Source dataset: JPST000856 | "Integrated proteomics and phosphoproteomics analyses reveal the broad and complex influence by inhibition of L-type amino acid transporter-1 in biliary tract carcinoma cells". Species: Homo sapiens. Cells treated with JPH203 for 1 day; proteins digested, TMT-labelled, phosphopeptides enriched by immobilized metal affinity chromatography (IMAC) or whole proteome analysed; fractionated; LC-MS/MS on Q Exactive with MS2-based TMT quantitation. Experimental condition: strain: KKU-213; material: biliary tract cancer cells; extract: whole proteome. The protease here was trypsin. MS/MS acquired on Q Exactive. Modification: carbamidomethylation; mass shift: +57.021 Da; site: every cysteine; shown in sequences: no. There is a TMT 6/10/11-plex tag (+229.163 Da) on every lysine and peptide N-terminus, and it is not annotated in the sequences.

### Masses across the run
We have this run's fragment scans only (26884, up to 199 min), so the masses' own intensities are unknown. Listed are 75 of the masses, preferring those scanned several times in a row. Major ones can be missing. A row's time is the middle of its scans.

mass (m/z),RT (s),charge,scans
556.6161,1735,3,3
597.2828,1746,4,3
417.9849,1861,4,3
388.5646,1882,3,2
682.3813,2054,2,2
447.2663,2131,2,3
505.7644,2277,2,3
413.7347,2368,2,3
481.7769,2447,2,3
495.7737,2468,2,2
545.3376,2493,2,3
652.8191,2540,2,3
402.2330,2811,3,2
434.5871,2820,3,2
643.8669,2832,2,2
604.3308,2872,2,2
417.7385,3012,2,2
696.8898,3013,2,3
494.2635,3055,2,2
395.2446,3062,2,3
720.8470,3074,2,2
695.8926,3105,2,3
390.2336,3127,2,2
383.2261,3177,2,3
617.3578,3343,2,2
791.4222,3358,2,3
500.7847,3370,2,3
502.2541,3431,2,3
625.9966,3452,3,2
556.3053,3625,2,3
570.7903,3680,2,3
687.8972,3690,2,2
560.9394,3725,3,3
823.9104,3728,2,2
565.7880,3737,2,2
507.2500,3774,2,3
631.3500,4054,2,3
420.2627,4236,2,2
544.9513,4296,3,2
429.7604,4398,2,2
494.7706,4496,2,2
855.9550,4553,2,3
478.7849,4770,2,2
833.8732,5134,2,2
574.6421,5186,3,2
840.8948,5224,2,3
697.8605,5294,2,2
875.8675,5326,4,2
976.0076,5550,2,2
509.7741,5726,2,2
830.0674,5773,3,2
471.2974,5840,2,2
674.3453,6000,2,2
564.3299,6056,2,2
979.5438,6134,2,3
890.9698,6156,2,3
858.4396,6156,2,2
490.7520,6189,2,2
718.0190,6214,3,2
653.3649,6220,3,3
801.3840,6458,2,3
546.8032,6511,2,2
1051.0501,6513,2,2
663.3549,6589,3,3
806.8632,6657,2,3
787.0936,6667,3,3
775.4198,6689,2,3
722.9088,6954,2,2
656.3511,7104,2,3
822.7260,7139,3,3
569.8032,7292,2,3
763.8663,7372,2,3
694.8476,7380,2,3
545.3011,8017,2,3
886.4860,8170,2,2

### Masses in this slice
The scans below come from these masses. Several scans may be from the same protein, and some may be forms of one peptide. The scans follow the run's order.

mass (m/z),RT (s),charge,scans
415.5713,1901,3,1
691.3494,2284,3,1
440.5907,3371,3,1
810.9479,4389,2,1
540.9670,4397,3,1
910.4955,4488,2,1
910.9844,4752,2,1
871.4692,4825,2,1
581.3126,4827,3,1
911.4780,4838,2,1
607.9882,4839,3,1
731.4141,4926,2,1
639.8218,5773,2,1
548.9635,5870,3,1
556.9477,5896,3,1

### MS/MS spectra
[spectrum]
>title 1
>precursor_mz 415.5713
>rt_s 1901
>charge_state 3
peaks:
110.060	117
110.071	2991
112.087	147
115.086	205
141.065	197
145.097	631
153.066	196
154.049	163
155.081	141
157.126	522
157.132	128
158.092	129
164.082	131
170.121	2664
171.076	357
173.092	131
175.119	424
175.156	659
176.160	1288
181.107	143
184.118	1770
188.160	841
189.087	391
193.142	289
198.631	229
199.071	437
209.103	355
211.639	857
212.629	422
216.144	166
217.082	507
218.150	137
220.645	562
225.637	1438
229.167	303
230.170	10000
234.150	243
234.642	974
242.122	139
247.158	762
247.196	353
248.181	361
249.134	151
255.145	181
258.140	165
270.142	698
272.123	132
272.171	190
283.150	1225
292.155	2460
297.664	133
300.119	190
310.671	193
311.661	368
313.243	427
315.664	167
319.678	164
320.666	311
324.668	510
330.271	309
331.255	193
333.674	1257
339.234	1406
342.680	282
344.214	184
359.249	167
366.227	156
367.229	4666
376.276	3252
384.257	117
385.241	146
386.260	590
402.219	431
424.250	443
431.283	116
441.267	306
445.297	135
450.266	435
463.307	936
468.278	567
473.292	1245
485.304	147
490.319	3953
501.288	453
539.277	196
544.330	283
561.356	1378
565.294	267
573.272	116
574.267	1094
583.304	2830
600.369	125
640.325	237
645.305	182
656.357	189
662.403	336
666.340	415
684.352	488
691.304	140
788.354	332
Labelled peaks: 230.170 = intact tag | 367.229 = b1 | 490.319 = y2 | 376.276 = y1 | 110.071 = H immonium | 583.304 = b3 | 292.155 = b3++ | 184.118 = b1++ | 225.637 = b2-H2O++ | 339.234 = a1 | 561.356 = y3 | 333.674 = b4-H2O++ | 473.292 = y2-NH3 | 283.150 = b3-H2O++ | 234.642 = b2++ | 145.097 = internal TA-CO | 468.278 = b2 | 217.082 = internal TD | 684.352 = b4 | 199.071 = internal TD-H2O | 450.266 = b2-H2O | 666.340 = b4-H2O | 189.087 = internal TD-CO | 662.403 = y4 | 544.330 = y3-NH3 | 342.680 = b4++ | 565.294 = b3-H2O | 656.357 = a4 | 359.249 = y1-NH3 | 155.081 = internal TA-H2O | 173.092 = internal TA
Suggested sequence: HTDTANK
ID confidence: 99%
Source protein: Zinc finger C3H1 domain-containing protein (ZFC3H1, O60293)

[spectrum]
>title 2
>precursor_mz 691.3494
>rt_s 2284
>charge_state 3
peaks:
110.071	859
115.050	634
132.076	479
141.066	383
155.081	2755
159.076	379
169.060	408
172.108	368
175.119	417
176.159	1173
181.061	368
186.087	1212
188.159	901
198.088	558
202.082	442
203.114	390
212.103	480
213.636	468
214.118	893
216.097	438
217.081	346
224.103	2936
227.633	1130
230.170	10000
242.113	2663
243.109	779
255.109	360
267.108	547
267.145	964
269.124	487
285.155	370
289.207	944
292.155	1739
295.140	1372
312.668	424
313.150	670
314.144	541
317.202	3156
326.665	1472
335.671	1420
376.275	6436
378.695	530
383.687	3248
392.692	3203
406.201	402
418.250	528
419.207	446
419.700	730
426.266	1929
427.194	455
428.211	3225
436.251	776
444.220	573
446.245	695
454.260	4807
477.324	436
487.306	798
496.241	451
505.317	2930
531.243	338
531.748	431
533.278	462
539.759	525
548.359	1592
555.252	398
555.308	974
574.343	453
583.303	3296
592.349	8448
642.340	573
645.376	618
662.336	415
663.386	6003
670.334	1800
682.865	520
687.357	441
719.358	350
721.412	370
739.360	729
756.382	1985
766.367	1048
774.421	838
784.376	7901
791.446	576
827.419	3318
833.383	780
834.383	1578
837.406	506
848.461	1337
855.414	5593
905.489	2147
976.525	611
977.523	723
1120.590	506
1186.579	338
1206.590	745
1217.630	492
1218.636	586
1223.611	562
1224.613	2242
Labelled peaks: 230.170 = intact tag | 592.349 = y3 | 784.376 = b5 | 376.275 = y1 | 663.386 = y4 | 855.414 = b6 | 454.260 = b2 | 827.419 = a6 | 583.303 = b3 | 383.687 = b5-H2O++ | 428.211 = b6++ | 392.692 = b5++ | 317.202 = b1 | 224.103 = internal PGS-H2O | 505.317 = y2 | 155.081 = internal PG | 242.113 = internal PGS | 905.489 = y7 | 756.382 = a5 | 426.266 = a2 | 670.334 = b4 | 292.155 = b3++ | 326.665 = b4-H2O++ | 335.671 = b4++ | 848.461 = y6 | 186.087 = internal NA | 227.633 = b2++ | 766.367 = b5-H2O | 555.308 = a3 | 289.207 = a1 | 110.071 = H immonium | 774.421 = y5-NH3 | 487.306 = y2-H2O | 243.109 = internal GGQ | 436.251 = b2-H2O | 419.700 = b6-NH3++ | 977.523 = y8 isotope | 313.150 = internal APGS | 115.050 = internal GG | 645.376 = y4-H2O | 976.525 = y8 | 1218.636 = y11 isotope | 791.446 = y5 | 642.340 = a4 | 198.088 = internal GSA-H2O | 267.108 = internal HE | 314.144 = internal AGGQ | 539.759 = b9-H2O++ | 837.406 = b6-H2O | 1217.630 = y11 | 427.194 = internal PGSAGG | 574.343 = y3-H2O | 496.241 = b8-H2O++ | 419.207 = b6-H2O++ | 202.082 = internal SN | 216.097 = internal GSA | 141.066 = internal SA-H2O | 159.076 = internal SA | 217.081 = internal ES
Suggested sequence: SHESNAPGSAGGQASEK
ID confidence: 99%
Source protein: Mitotic deacetylase-associated SANT domain protein (MIDEAS, Q6PJG2)

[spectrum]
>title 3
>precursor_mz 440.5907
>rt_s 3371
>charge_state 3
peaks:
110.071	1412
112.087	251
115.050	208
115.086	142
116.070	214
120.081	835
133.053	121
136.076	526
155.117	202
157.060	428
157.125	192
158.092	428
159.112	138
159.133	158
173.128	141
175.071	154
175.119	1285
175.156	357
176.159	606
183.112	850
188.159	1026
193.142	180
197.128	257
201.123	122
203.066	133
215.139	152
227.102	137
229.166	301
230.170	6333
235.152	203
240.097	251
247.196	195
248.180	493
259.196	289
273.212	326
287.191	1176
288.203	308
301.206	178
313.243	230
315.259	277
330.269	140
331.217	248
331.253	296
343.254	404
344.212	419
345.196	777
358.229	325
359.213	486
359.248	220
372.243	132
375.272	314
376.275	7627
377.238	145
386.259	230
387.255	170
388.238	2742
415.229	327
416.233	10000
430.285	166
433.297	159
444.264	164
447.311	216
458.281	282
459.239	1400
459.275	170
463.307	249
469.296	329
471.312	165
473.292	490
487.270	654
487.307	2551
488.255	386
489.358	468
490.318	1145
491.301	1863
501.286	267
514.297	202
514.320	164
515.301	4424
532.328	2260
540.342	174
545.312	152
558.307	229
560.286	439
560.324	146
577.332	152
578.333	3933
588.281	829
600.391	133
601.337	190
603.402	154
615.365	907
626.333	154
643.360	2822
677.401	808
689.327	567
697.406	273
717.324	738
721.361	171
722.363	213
Labelled peaks: 416.233 = b2 | 376.275 = y1 | 230.170 = intact tag | 515.301 = b3 | 578.333 = y3 | 643.360 = b4 | 388.238 = a2 | 487.307 = a3 | 491.301 = y2 | 287.191 = b1 | 615.365 = a4 | 677.401 = y4 | 345.196 = y7+++ | 473.292 = y2-H2O | 259.196 = a1 | 359.248 = y1-NH3 | 175.071 = internal SD-CO | 626.333 = b4-NH3 | 560.324 = y3-H2O | 203.066 = internal SD
Suggested sequence: GEVQVSDK
ID confidence: 99%
Source protein: Ribosome maturation protein SBDS (SBDS, Q9Y3A5)

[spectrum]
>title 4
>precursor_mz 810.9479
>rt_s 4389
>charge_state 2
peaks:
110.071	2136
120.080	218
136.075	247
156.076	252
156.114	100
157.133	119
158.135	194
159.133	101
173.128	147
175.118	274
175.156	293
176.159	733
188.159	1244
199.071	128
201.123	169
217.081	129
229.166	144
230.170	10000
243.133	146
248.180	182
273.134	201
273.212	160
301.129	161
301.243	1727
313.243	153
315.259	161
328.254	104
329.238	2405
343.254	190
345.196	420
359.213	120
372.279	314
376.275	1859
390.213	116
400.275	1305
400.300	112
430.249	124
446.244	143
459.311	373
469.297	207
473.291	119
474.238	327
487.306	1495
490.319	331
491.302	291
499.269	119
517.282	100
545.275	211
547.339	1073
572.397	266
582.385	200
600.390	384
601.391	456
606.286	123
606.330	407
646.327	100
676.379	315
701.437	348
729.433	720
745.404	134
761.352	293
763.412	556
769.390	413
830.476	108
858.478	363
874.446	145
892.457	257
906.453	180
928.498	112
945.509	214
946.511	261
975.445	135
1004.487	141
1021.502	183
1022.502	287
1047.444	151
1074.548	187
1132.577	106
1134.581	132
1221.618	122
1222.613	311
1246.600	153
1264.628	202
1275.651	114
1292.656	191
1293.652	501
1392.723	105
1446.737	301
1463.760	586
Labelled peaks: 230.170 = intact tag | 329.238 = b1 | 376.275 = y1 | 301.243 = a1 | 487.306 = b3 | 400.275 = b2 | 547.339 = y3 | 729.433 = b5 | 763.412 = y5 | 600.390 = b4 | 459.311 = a3 | 858.478 = b6 | 701.437 = a5 | 490.319 = y2 | 676.379 = y4 | 372.279 = a2 | 572.397 = a4 | 892.457 = y6 | 945.509 = b7 | 469.297 = b3-H2O | 582.385 = b4-H2O | 1292.656 = y10 | 1074.548 = b8 | 1021.502 = y7 | 874.446 = y6-H2O | 745.404 = y5-H2O | 1134.581 = y8 | 1221.618 = y9 | 473.291 = y2-NH3 | 830.476 = a6
Suggested sequence: VASLEESEGNK
ID confidence: 99%
Source protein: Cytoskeleton-associated protein 4 (CKAP4, Q07065)

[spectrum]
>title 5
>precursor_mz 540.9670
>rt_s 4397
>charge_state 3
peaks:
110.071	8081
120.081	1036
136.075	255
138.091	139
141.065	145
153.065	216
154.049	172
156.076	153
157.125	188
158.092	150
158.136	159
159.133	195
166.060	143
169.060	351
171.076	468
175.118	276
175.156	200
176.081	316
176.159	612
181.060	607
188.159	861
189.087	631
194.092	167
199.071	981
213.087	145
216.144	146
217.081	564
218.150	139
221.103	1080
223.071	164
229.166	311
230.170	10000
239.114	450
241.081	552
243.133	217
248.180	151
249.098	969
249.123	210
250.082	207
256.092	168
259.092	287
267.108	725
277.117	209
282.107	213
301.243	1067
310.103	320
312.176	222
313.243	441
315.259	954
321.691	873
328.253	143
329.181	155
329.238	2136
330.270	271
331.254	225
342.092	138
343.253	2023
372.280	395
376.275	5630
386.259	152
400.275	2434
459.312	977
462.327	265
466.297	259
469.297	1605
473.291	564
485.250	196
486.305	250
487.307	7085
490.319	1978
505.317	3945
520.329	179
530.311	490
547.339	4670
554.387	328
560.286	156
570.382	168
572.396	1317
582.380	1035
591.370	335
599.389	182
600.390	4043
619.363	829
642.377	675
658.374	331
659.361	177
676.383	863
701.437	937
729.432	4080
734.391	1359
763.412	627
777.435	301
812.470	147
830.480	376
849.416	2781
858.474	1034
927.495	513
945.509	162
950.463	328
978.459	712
Same neutral mass as scan 4, in a different charge state and at about the same time. Recurring here: scan 4's b5, b6, b7, y1, y2, y3, y4 and y5.
Labelled peaks: 230.170 = intact tag | 487.307 = b3 | 376.275 = y1 | 547.339 = y3 | 729.432 = b5 | 600.390 = b4 | 400.275 = b2 | 329.238 = b1 | 490.319 = y2 | 469.297 = b3-H2O | 572.396 = a4 | 301.243 = a1 | 582.380 = b4-H2O | 858.474 = b6 | 199.071 = internal ES-H2O | 459.312 = a3 | 701.437 = a5 | 676.383 = y4 | 189.087 = internal ES-CO | 763.412 = y5 | 473.291 = y2-NH3 | 217.081 = internal ES | 241.081 = internal EE-H2O | 927.495 = b7-H2O | 530.311 = y3-NH3 | 372.280 = a2 | 830.480 = a6 | 658.374 = y4-H2O | 259.092 = internal EE | 243.133 = internal LE | 659.361 = y4-NH3 | 945.509 = b7
Suggested sequence: VASLEESEGNK
ID confidence: 99%
Source protein: Cytoskeleton-associated protein 4 (CKAP4, Q07065)
Apparently also in the isolation window: LFEDDEHEK, charge 3, m/z 540.62; its peaks: 505.317 = y2 | 619.363 = b3 | 642.377 = y3 | 734.391 = b4 | 849.416 = b5 | 978.459 = b6

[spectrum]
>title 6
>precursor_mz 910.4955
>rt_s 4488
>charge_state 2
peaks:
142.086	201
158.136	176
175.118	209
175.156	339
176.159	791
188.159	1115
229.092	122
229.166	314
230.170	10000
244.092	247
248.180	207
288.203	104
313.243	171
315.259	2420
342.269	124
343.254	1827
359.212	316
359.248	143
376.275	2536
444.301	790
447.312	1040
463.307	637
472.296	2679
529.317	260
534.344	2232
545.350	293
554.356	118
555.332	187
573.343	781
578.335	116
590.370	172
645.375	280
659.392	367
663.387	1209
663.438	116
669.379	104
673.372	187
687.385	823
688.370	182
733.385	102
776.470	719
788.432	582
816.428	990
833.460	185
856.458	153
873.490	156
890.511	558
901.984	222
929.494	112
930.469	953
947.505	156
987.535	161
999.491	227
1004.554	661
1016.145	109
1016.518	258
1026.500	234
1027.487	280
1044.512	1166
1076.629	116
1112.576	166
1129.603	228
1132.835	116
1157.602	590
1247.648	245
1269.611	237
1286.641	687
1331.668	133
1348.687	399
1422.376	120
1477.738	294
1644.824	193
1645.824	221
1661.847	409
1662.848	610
Labelled peaks: 230.170 = intact tag | 472.296 = b2 | 376.275 = y1 | 315.259 = a1 | 534.344 = y3 | 343.254 = b1 | 663.387 = y4 | 1044.512 = b7 | 447.312 = y2 | 816.428 = b5 | 930.469 = b6 | 687.385 = b4 | 444.301 = a2 | 573.343 = b3 | 776.470 = y5 | 1286.641 = b9 | 1004.554 = y7 | 1157.602 = b8 | 788.432 = a5 | 890.511 = y6 | 1348.687 = y10 | 659.392 = a4 | 1477.738 = y11 | 545.350 = a3 | 1027.487 = b7-NH3 | 645.375 = y4-H2O | 1016.518 = a7 | 244.092 = internal NE | 1247.648 = y9 | 1269.611 = b9-NH3 | 1026.500 = b7-H2O | 1129.603 = a8 | 901.984 = precursor-NH3++ | 555.332 = b3-H2O | 987.535 = y7-NH3 | 873.490 = y6-NH3 | 359.248 = y1-NH3 | 1331.668 = y10-NH3 | 229.092 = internal NN | 669.379 = b4-H2O
Suggested sequence: IETNENNLESAK
ID confidence: 99%
Source protein: Cytoskeleton-associated protein 4 (CKAP4, Q07065)

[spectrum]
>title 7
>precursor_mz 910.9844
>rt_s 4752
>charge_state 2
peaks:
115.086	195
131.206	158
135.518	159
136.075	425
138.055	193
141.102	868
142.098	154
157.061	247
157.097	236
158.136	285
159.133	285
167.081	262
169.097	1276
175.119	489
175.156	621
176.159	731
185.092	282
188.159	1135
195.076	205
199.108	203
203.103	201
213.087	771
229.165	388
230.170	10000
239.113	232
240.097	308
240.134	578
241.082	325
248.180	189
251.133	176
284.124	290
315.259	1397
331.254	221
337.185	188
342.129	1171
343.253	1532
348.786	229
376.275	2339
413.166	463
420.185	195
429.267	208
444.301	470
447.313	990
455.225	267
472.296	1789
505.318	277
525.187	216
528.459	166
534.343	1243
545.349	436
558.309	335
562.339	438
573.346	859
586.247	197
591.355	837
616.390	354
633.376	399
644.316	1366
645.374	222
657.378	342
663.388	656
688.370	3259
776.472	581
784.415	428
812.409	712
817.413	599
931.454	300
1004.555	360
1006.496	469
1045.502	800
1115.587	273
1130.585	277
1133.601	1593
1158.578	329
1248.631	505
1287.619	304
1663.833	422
Relative to scan 6, the neutral mass is about 0.98 Da heavier. Shared peaks include scan 6's b2, b3, y1, y2, y3, y4, y5 and y7. Moved by the same mass: that scan's b4 to 688.370, b5 to 817.413, b6 to 931.454, b7 to 1045.502, b8 to 1158.578.
Labelled peaks: 230.170 = intact tag | 688.370 = b4 | 376.275 = y1 | 472.296 = b2 | 1133.601 = y8 | 343.253 = b1 | 315.259 = a1 | 534.343 = y3 | 447.313 = y2 | 573.346 = b3 | 1045.502 = b7 | 663.388 = y4 | 817.413 = b5 | 776.472 = y5 | 1248.631 = y9 | 444.301 = a2 | 545.349 = a3 | 1004.555 = y7 | 1158.578 = b8 | 1287.619 = b9 | 931.454 = b6 | 1130.585 = a8 | 1115.587 = y8-H2O | 645.374 = y4-H2O
Suggested sequence: IETN[+0.9840]ENNLESAK
ID confidence: 99%
Source protein: Cytoskeleton-associated protein 4 (CKAP4, Q07065)

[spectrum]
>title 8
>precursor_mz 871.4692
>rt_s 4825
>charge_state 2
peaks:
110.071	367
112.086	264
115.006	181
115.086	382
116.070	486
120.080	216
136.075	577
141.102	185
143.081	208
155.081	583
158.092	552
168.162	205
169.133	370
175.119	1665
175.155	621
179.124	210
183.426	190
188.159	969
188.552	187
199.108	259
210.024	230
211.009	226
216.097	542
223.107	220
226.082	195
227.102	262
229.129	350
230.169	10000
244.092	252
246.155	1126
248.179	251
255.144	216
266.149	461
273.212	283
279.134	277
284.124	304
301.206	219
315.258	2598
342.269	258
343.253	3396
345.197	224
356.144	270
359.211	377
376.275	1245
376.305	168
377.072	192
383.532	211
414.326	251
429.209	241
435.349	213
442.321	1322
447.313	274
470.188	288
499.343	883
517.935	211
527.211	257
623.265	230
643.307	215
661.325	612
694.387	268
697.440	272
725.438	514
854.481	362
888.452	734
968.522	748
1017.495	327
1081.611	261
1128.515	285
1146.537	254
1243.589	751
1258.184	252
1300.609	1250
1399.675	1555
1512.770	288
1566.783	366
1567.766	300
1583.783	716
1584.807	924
Labelled peaks: 230.169 = intact tag | 343.253 = b1 | 315.258 = a1 | 175.119 = y1 | 1399.675 = y13 | 442.321 = b2 | 1300.609 = y12 | 246.155 = y2 | 499.343 = b3 | 1243.589 = y11 | 968.522 = b7 | 888.452 = y8 | 661.325 = y6 | 155.081 = internal GP | 158.092 = y1-NH3 | 216.097 = internal SQ | 725.438 = b5 | 854.481 = b6 | 229.129 = y2-NH3 | 1017.495 = y9 | 284.124 = internal GPE | 470.188 = internal PEEN | 697.440 = a5 | 356.144 = internal PEE | 112.086 = R-NH3 immonium | 227.102 = internal PE | 1081.611 = b8 | 199.108 = internal PE-CO | 1146.537 = y10 | 244.092 = internal EN | 414.326 = a2 | 429.209 = y4-NH3 | 226.082 = internal EN-H2O
Suggested sequence: IVGPEENLSQAEAR
ID confidence: 99%
Source protein: Procollagen-lysine,2-oxoglutarate 5-dioxygenase 2 (PLOD2, O00469)

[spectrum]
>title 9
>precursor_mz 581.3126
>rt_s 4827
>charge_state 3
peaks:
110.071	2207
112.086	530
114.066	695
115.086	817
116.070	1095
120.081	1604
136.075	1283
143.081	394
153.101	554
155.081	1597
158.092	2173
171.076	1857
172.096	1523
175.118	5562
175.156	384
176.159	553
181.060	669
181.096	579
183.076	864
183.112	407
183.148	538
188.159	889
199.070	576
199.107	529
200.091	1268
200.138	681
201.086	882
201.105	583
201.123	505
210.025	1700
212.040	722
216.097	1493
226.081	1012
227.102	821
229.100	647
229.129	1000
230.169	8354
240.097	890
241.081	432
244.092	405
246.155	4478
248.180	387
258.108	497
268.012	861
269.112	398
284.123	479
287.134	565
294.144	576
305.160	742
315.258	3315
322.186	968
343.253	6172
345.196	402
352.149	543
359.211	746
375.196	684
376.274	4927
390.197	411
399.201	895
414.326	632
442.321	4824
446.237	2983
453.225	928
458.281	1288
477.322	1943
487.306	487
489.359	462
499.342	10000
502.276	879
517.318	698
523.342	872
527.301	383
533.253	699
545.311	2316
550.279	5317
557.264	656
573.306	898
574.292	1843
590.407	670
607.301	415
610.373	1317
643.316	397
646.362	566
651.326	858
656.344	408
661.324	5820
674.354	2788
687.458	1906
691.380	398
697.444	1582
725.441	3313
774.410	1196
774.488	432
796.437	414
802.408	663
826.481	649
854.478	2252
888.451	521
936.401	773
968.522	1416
Same neutral mass as scan 8, at another charge and at about the same time. Shared peaks include scan 8's b3, b5, b6, b7, y1, y2, y6 and y8.
Labelled peaks: 499.342 = b3 | 230.169 = intact tag | 343.253 = b1 | 661.324 = y6 | 175.118 = y1 | 442.321 = b2 | 246.155 = y2 | 315.258 = a1 | 725.441 = b5 | 446.237 = y4 | 854.478 = b6 | 158.092 = y1-NH3 | 574.292 = y5 | 155.081 = internal GP | 697.444 = a5 | 216.097 = internal SQ | 968.522 = b7 | 774.410 = y7 | 226.081 = internal EN-H2O | 229.129 = y2-NH3 | 201.086 = internal AE | 183.076 = internal AE-H2O | 227.102 = internal PE | 375.196 = y3 | 557.264 = y5-NH3 | 826.481 = a6 | 414.326 = a2 | 287.134 = internal SQA | 112.086 = R-NH3 immonium | 199.107 = internal PE-CO | 888.451 = y8 | 201.123 = internal LS | 284.123 = internal GPE | 183.112 = internal LS-H2O | 244.092 = internal EN | 643.316 = y6-H2O
Suggested sequence: IVGPEENLSQAEAR
ID confidence: 99%
Source protein: Procollagen-lysine,2-oxoglutarate 5-dioxygenase 2 (PLOD2, O00469)

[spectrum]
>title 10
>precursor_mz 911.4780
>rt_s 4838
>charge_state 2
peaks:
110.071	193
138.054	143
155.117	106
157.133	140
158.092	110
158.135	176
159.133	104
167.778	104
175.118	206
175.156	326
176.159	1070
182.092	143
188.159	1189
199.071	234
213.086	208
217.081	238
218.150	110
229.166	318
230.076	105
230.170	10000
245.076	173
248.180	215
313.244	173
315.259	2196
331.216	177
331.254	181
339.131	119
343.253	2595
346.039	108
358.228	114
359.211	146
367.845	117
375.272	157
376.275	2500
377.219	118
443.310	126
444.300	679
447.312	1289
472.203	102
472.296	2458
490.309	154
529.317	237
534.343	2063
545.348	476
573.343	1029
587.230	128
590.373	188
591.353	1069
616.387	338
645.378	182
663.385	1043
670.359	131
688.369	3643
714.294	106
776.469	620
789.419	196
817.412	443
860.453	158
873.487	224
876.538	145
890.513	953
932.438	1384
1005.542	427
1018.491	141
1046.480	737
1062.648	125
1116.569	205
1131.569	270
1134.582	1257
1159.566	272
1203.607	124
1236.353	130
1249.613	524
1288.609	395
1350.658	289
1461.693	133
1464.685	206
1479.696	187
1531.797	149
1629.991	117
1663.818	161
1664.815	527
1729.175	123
Against scan 7, the neutral mass is about 0.99 Da heavier. Shared peaks include that scan's b3, b4, b5, y1, y2, y3, y4 and y5. Moved by the same mass: that scan's b6 to 932.438, b7 to 1046.480, b8 to 1159.566, b9 to 1288.609, y7 to 1005.542.
Labelled peaks: 230.170 = intact tag | 688.369 = b4 | 343.253 = b1 | 376.275 = y1 | 472.296 = b2 | 315.259 = a1 | 534.343 = y3 | 932.438 = b6 | 447.312 = y2 | 1134.582 = y8 | 663.385 = y4 | 573.343 = b3 | 890.513 = y6 | 1046.480 = b7 | 444.300 = a2 | 776.469 = y5 | 1249.613 = y9 | 545.348 = a3 | 817.412 = b5 | 1005.542 = y7 | 1288.609 = b9 | 1350.658 = y10 | 1159.566 = b8 | 1131.569 = a8 | 217.081 = internal TN[+0.9840] | 199.071 = internal TN[+0.9840]-H2O | 873.487 = y6-NH3 | 1116.569 = y8-H2O | 789.419 = a5 | 1479.696 = y11 | 645.378 = y4-H2O | 245.076 = internal N[+0.9840]E | 1018.491 = a7 | 1461.693 = y11-H2O | 670.359 = b4-H2O | 230.076 = internal N[+0.9840]N | 472.203 = internal EN[+0.9840]NL
Suggested sequence: IETN[+0.9840]EN[+0.9840]NLESAK
ID confidence: 99%
Source protein: Cytoskeleton-associated protein 4 (CKAP4, Q07065)

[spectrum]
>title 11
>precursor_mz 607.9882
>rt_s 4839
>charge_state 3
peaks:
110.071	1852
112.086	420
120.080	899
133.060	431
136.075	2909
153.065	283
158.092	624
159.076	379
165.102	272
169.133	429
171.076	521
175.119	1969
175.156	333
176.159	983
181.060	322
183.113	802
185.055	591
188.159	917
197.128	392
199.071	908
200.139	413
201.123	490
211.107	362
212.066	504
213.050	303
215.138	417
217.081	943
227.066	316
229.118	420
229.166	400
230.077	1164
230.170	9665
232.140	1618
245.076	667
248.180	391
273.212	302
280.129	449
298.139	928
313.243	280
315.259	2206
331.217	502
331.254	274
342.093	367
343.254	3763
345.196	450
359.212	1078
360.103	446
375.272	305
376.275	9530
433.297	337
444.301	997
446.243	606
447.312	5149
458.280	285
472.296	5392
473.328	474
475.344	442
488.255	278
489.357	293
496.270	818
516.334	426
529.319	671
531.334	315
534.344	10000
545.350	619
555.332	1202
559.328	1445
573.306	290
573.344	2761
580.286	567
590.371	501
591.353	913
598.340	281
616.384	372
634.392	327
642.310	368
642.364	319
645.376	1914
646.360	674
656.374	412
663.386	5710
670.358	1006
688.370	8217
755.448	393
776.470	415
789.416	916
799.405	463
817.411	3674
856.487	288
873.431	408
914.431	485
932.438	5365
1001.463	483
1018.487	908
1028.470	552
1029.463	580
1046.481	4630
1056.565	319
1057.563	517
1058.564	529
Same neutral mass as scan 10, in a different charge state and at about the same time. The peaks in common include that scan's b5, b6, b7, y1, y2, y3, y4 and y5.
Labelled peaks: 534.344 = y3 | 230.170 = intact tag | 376.275 = y1 | 688.370 = b4 | 663.386 = y4 | 472.296 = b2 | 932.438 = b6 | 447.312 = y2 | 1046.481 = b7 | 343.254 = b1 | 817.411 = b5 | 573.344 = b3 | 315.259 = a1 | 645.376 = y4-H2O | 555.332 = b3-H2O | 230.077 = internal N[+0.9840]N | 670.358 = b4-H2O | 444.301 = a2 | 217.081 = internal TN[+0.9840] | 789.416 = a5 | 199.071 = internal TN[+0.9840]-H2O | 1018.487 = a7 | 646.360 = y4-NH3 | 245.076 = internal N[+0.9840]E | 545.350 = a3 | 1029.463 = b7-NH3 | 1028.470 = b7-H2O | 914.431 = b6-H2O | 799.405 = b5-H2O | 360.103 = internal N[+0.9840]EN[+0.9840] | 516.334 = y3-H2O | 776.470 = y5 | 159.076 = internal SA | 342.093 = internal N[+0.9840]EN[+0.9840]-H2O | 227.066 = internal N[+0.9840]E-H2O
Suggested sequence: IETN[+0.9840]EN[+0.9840]NLESAK
ID confidence: 98%
Source protein: Cytoskeleton-associated protein 4 (CKAP4, Q07065)

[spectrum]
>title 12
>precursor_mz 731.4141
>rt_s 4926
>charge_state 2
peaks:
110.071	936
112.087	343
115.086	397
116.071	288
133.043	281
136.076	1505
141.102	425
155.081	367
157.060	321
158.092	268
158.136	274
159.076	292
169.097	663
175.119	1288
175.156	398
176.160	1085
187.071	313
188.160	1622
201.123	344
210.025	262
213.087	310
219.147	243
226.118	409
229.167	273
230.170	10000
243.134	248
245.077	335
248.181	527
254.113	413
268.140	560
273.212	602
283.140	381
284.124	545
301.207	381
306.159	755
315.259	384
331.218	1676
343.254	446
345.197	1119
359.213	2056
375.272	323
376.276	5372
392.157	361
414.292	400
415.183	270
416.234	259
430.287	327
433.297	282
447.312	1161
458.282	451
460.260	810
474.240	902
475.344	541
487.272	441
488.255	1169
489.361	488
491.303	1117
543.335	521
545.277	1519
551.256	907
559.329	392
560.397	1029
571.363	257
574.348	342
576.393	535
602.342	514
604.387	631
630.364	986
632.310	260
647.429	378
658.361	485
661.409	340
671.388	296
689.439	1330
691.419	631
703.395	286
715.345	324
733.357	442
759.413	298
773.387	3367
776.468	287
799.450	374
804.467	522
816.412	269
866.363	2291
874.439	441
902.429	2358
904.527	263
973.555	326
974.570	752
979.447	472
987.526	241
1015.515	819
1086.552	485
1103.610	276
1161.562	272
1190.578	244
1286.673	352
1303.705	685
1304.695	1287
Labelled peaks: 230.170 = intact tag | 376.276 = y1 | 773.387 = b5 | 902.429 = b6 | 359.213 = b1 | 331.218 = a1 | 545.277 = b3 | 689.439 = y4 | 488.255 = b2 | 447.312 = y2 | 560.397 = y3 | 630.364 = a4 | 1015.515 = b7 | 460.260 = a2 | 974.570 = y7 | 804.467 = y5 | 1086.552 = b8 | 658.361 = b4 | 874.439 = a6 | 430.287 = y2-NH3 | 1103.610 = y8 | 415.183 = internal EGID
Suggested sequence: EEGIDELAK
ID confidence: 99%
Source protein: Phosphoserine phosphatase (PSPH, P78330)

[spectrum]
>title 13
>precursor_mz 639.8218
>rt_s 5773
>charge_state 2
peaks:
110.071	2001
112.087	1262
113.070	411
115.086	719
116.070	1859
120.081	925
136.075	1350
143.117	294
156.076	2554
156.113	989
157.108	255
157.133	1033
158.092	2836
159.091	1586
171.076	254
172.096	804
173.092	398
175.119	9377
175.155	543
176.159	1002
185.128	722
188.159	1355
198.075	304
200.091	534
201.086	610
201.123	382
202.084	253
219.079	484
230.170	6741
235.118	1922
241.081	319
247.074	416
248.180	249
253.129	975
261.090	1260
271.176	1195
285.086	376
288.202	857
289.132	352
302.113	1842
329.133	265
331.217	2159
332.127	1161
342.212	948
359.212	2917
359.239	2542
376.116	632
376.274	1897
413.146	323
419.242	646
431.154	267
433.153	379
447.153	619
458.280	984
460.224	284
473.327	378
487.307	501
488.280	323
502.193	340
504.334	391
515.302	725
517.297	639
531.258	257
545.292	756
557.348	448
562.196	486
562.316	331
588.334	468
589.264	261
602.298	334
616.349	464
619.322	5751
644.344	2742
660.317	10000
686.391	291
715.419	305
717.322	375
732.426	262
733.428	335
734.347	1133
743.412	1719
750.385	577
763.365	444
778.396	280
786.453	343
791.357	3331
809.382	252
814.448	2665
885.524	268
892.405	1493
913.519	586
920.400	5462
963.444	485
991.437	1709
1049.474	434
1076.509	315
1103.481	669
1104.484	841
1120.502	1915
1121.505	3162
Labelled peaks: 660.317 = b3 | 175.119 = y1 | 230.170 = intact tag | 619.322 = y5 | 920.400 = b5 | 791.357 = b4 | 359.212 = b1 | 158.092 = y1-NH3 | 359.239 = y3 | 331.217 = a1 | 302.113 = internal WD | 991.437 = b6 | 159.091 = W immonium | 892.405 = a5 | 112.087 = R-NH3 immonium | 261.090 = internal ME | 271.176 = y2-NH3 | 332.127 = internal MEA | 734.347 = y6 | 157.133 = internal AL-CO | 342.212 = y3-NH3 | 288.202 = y2 | 545.292 = b2 | 185.128 = internal AL | 517.297 = a2 | 376.116 = internal DME | 447.153 = internal DMEA | 201.086 = internal EA | 562.196 = internal WDME | 963.444 = a6 | 219.079 = internal DM-CO | 763.365 = a4 | 247.074 = internal DM | 173.092 = internal EA-CO | 433.153 = internal WDM | 717.322 = y6-NH3 | 602.298 = y5-NH3 | 488.280 = y4 | 157.108 = y1-H2O
Suggested sequence: EWDMEALR
ID confidence: 99%
Source protein: Cytoskeleton-associated protein 4 (CKAP4, Q07065)

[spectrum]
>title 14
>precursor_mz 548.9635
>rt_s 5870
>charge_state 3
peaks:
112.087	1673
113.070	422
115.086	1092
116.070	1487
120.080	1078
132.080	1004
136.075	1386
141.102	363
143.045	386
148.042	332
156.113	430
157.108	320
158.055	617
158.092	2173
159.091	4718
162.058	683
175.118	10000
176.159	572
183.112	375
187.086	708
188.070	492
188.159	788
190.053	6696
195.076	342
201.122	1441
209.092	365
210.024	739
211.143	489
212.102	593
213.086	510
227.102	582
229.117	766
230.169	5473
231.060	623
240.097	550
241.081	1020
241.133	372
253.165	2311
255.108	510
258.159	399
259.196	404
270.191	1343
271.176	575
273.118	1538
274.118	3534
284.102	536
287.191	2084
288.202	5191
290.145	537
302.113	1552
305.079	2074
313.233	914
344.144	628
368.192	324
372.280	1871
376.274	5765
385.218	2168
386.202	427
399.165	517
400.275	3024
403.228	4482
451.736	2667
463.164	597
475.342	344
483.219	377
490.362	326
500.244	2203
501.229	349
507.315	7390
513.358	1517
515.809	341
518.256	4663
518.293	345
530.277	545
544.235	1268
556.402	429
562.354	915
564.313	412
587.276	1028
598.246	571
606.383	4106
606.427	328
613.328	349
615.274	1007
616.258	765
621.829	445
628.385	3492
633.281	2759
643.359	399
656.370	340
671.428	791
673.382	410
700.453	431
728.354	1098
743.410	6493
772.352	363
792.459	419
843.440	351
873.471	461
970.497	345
Labelled peaks: 175.118 = y1 | 743.410 = b5 | 230.169 = intact tag | 518.256 = y4 | 403.228 = y3 | 628.385 = b4 | 400.275 = b2 | 633.281 = y5 | 451.736 = y7++ | 500.244 = y4-H2O | 158.092 = y1-NH3 | 385.218 = y3-H2O | 287.191 = b1 | 372.280 = a2 | 112.087 = R-NH3 immonium | 273.118 = y2-NH3 | 513.358 = b3 | 615.274 = y5-H2O | 616.258 = y5-NH3 | 344.144 = internal LDD | 290.145 = y2 | 621.829 = b9++ | 386.202 = y3-NH3 | 564.313 = b8++ | 259.196 = a1 | 772.352 = y6-NH3 | 501.229 = y4-NH3 | 157.108 = y1-H2O
Suggested sequence: GLLDDLRN[+0.9840]DLDR
ID confidence: 99%
Source protein: Cytoskeleton-associated protein 4 (CKAP4, Q07065)

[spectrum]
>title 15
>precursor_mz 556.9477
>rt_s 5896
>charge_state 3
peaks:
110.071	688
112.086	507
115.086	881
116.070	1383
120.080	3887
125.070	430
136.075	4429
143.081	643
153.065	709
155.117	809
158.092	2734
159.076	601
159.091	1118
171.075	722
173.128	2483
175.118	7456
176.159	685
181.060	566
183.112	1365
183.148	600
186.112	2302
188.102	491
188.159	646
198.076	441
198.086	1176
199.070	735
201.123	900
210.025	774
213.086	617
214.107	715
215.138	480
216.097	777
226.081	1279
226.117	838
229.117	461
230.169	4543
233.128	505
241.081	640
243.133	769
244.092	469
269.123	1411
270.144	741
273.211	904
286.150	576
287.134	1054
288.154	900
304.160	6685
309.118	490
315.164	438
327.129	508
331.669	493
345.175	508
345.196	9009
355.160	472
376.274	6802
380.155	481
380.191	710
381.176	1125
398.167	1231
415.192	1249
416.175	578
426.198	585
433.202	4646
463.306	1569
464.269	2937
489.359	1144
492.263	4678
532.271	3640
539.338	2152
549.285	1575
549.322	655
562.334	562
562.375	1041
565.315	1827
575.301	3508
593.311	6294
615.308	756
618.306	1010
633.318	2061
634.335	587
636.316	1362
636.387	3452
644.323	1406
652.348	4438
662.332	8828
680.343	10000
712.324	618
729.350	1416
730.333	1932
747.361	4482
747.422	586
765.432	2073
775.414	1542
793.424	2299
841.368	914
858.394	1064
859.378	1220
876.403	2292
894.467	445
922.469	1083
Labelled peaks: 680.343 = b4 | 345.196 = b1 | 662.332 = b4-H2O | 175.118 = y1 | 304.160 = y2 | 593.311 = b3 | 492.263 = b2 | 433.202 = y3 | 230.169 = intact tag | 747.361 = y6 | 652.348 = a4 | 120.080 = F immonium | 532.271 = y4 | 575.301 = b3-H2O | 464.269 = a2 | 158.092 = y1-NH3 | 173.128 = internal SL-CO | 793.424 = b5 | 876.403 = y7 | 765.432 = a5 | 633.318 = y5 | 730.333 = y6-NH3 | 565.315 = a3 | 775.414 = b5-H2O | 729.350 = y6-H2O | 183.112 = internal SL-H2O | 226.081 = internal EN-H2O | 415.192 = y3-H2O | 859.378 = y7-NH3 | 198.086 = internal NT-H2O | 922.469 = b6 | 858.394 = y7-H2O | 287.134 = y2-NH3 | 201.123 = internal SL | 216.097 = internal NT | 243.133 = internal LE | 615.308 = y5-H2O | 416.175 = y3-NH3 | 286.150 = y2-H2O | 112.086 = R-NH3 immonium | 188.102 = internal NT-CO | 215.138 = internal LE-CO | 244.092 = internal EN | 229.117 = internal VE | 315.164 = internal NTV
Suggested sequence: DFTSLENTVEER
ID confidence: 99%
Source protein: Cytoskeleton-associated protein 4 (CKAP4, Q07065)

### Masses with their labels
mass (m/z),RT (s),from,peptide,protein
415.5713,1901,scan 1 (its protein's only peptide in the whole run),HTDTANK,ZFC3H1 (rests on one peptide)
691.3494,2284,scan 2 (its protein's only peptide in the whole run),SHESNAPGSAGGQASEK,MIDEAS (rests on one peptide)
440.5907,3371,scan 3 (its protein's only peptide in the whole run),GEVQVSDK,SBDS (rests on one peptide)
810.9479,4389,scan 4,VASLEESEGNK,CKAP4
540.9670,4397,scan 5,VASLEESEGNK,CKAP4
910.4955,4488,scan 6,IETNENNLESAK,CKAP4
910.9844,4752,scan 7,IETN[+0.9840]ENNLESAK,CKAP4
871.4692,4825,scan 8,IVGPEENLSQAEAR,PLOD2
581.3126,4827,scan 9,IVGPEENLSQAEAR,PLOD2
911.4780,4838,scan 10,IETN[+0.9840]EN[+0.9840]NLESAK,CKAP4
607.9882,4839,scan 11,IETN[+0.9840]EN[+0.9840]NLESAK,CKAP4
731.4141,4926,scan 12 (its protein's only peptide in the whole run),EEGIDELAK,PSPH (rests on one peptide)
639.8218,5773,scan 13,EWDMEALR,CKAP4
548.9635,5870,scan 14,GLLDDLRN[+0.9840]DLDR,CKAP4
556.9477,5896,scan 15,DFTSLENTVEER,CKAP4

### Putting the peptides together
- Scans 4, 5, 6, 7, 10, 11, 13, 14 and 15: 5 peptides of Cytoskeleton-associated protein 4 (CKAP4, Q07065). These scans cover residues 229-240, 273-283, 304-311 and 567-590 of its 602 residues.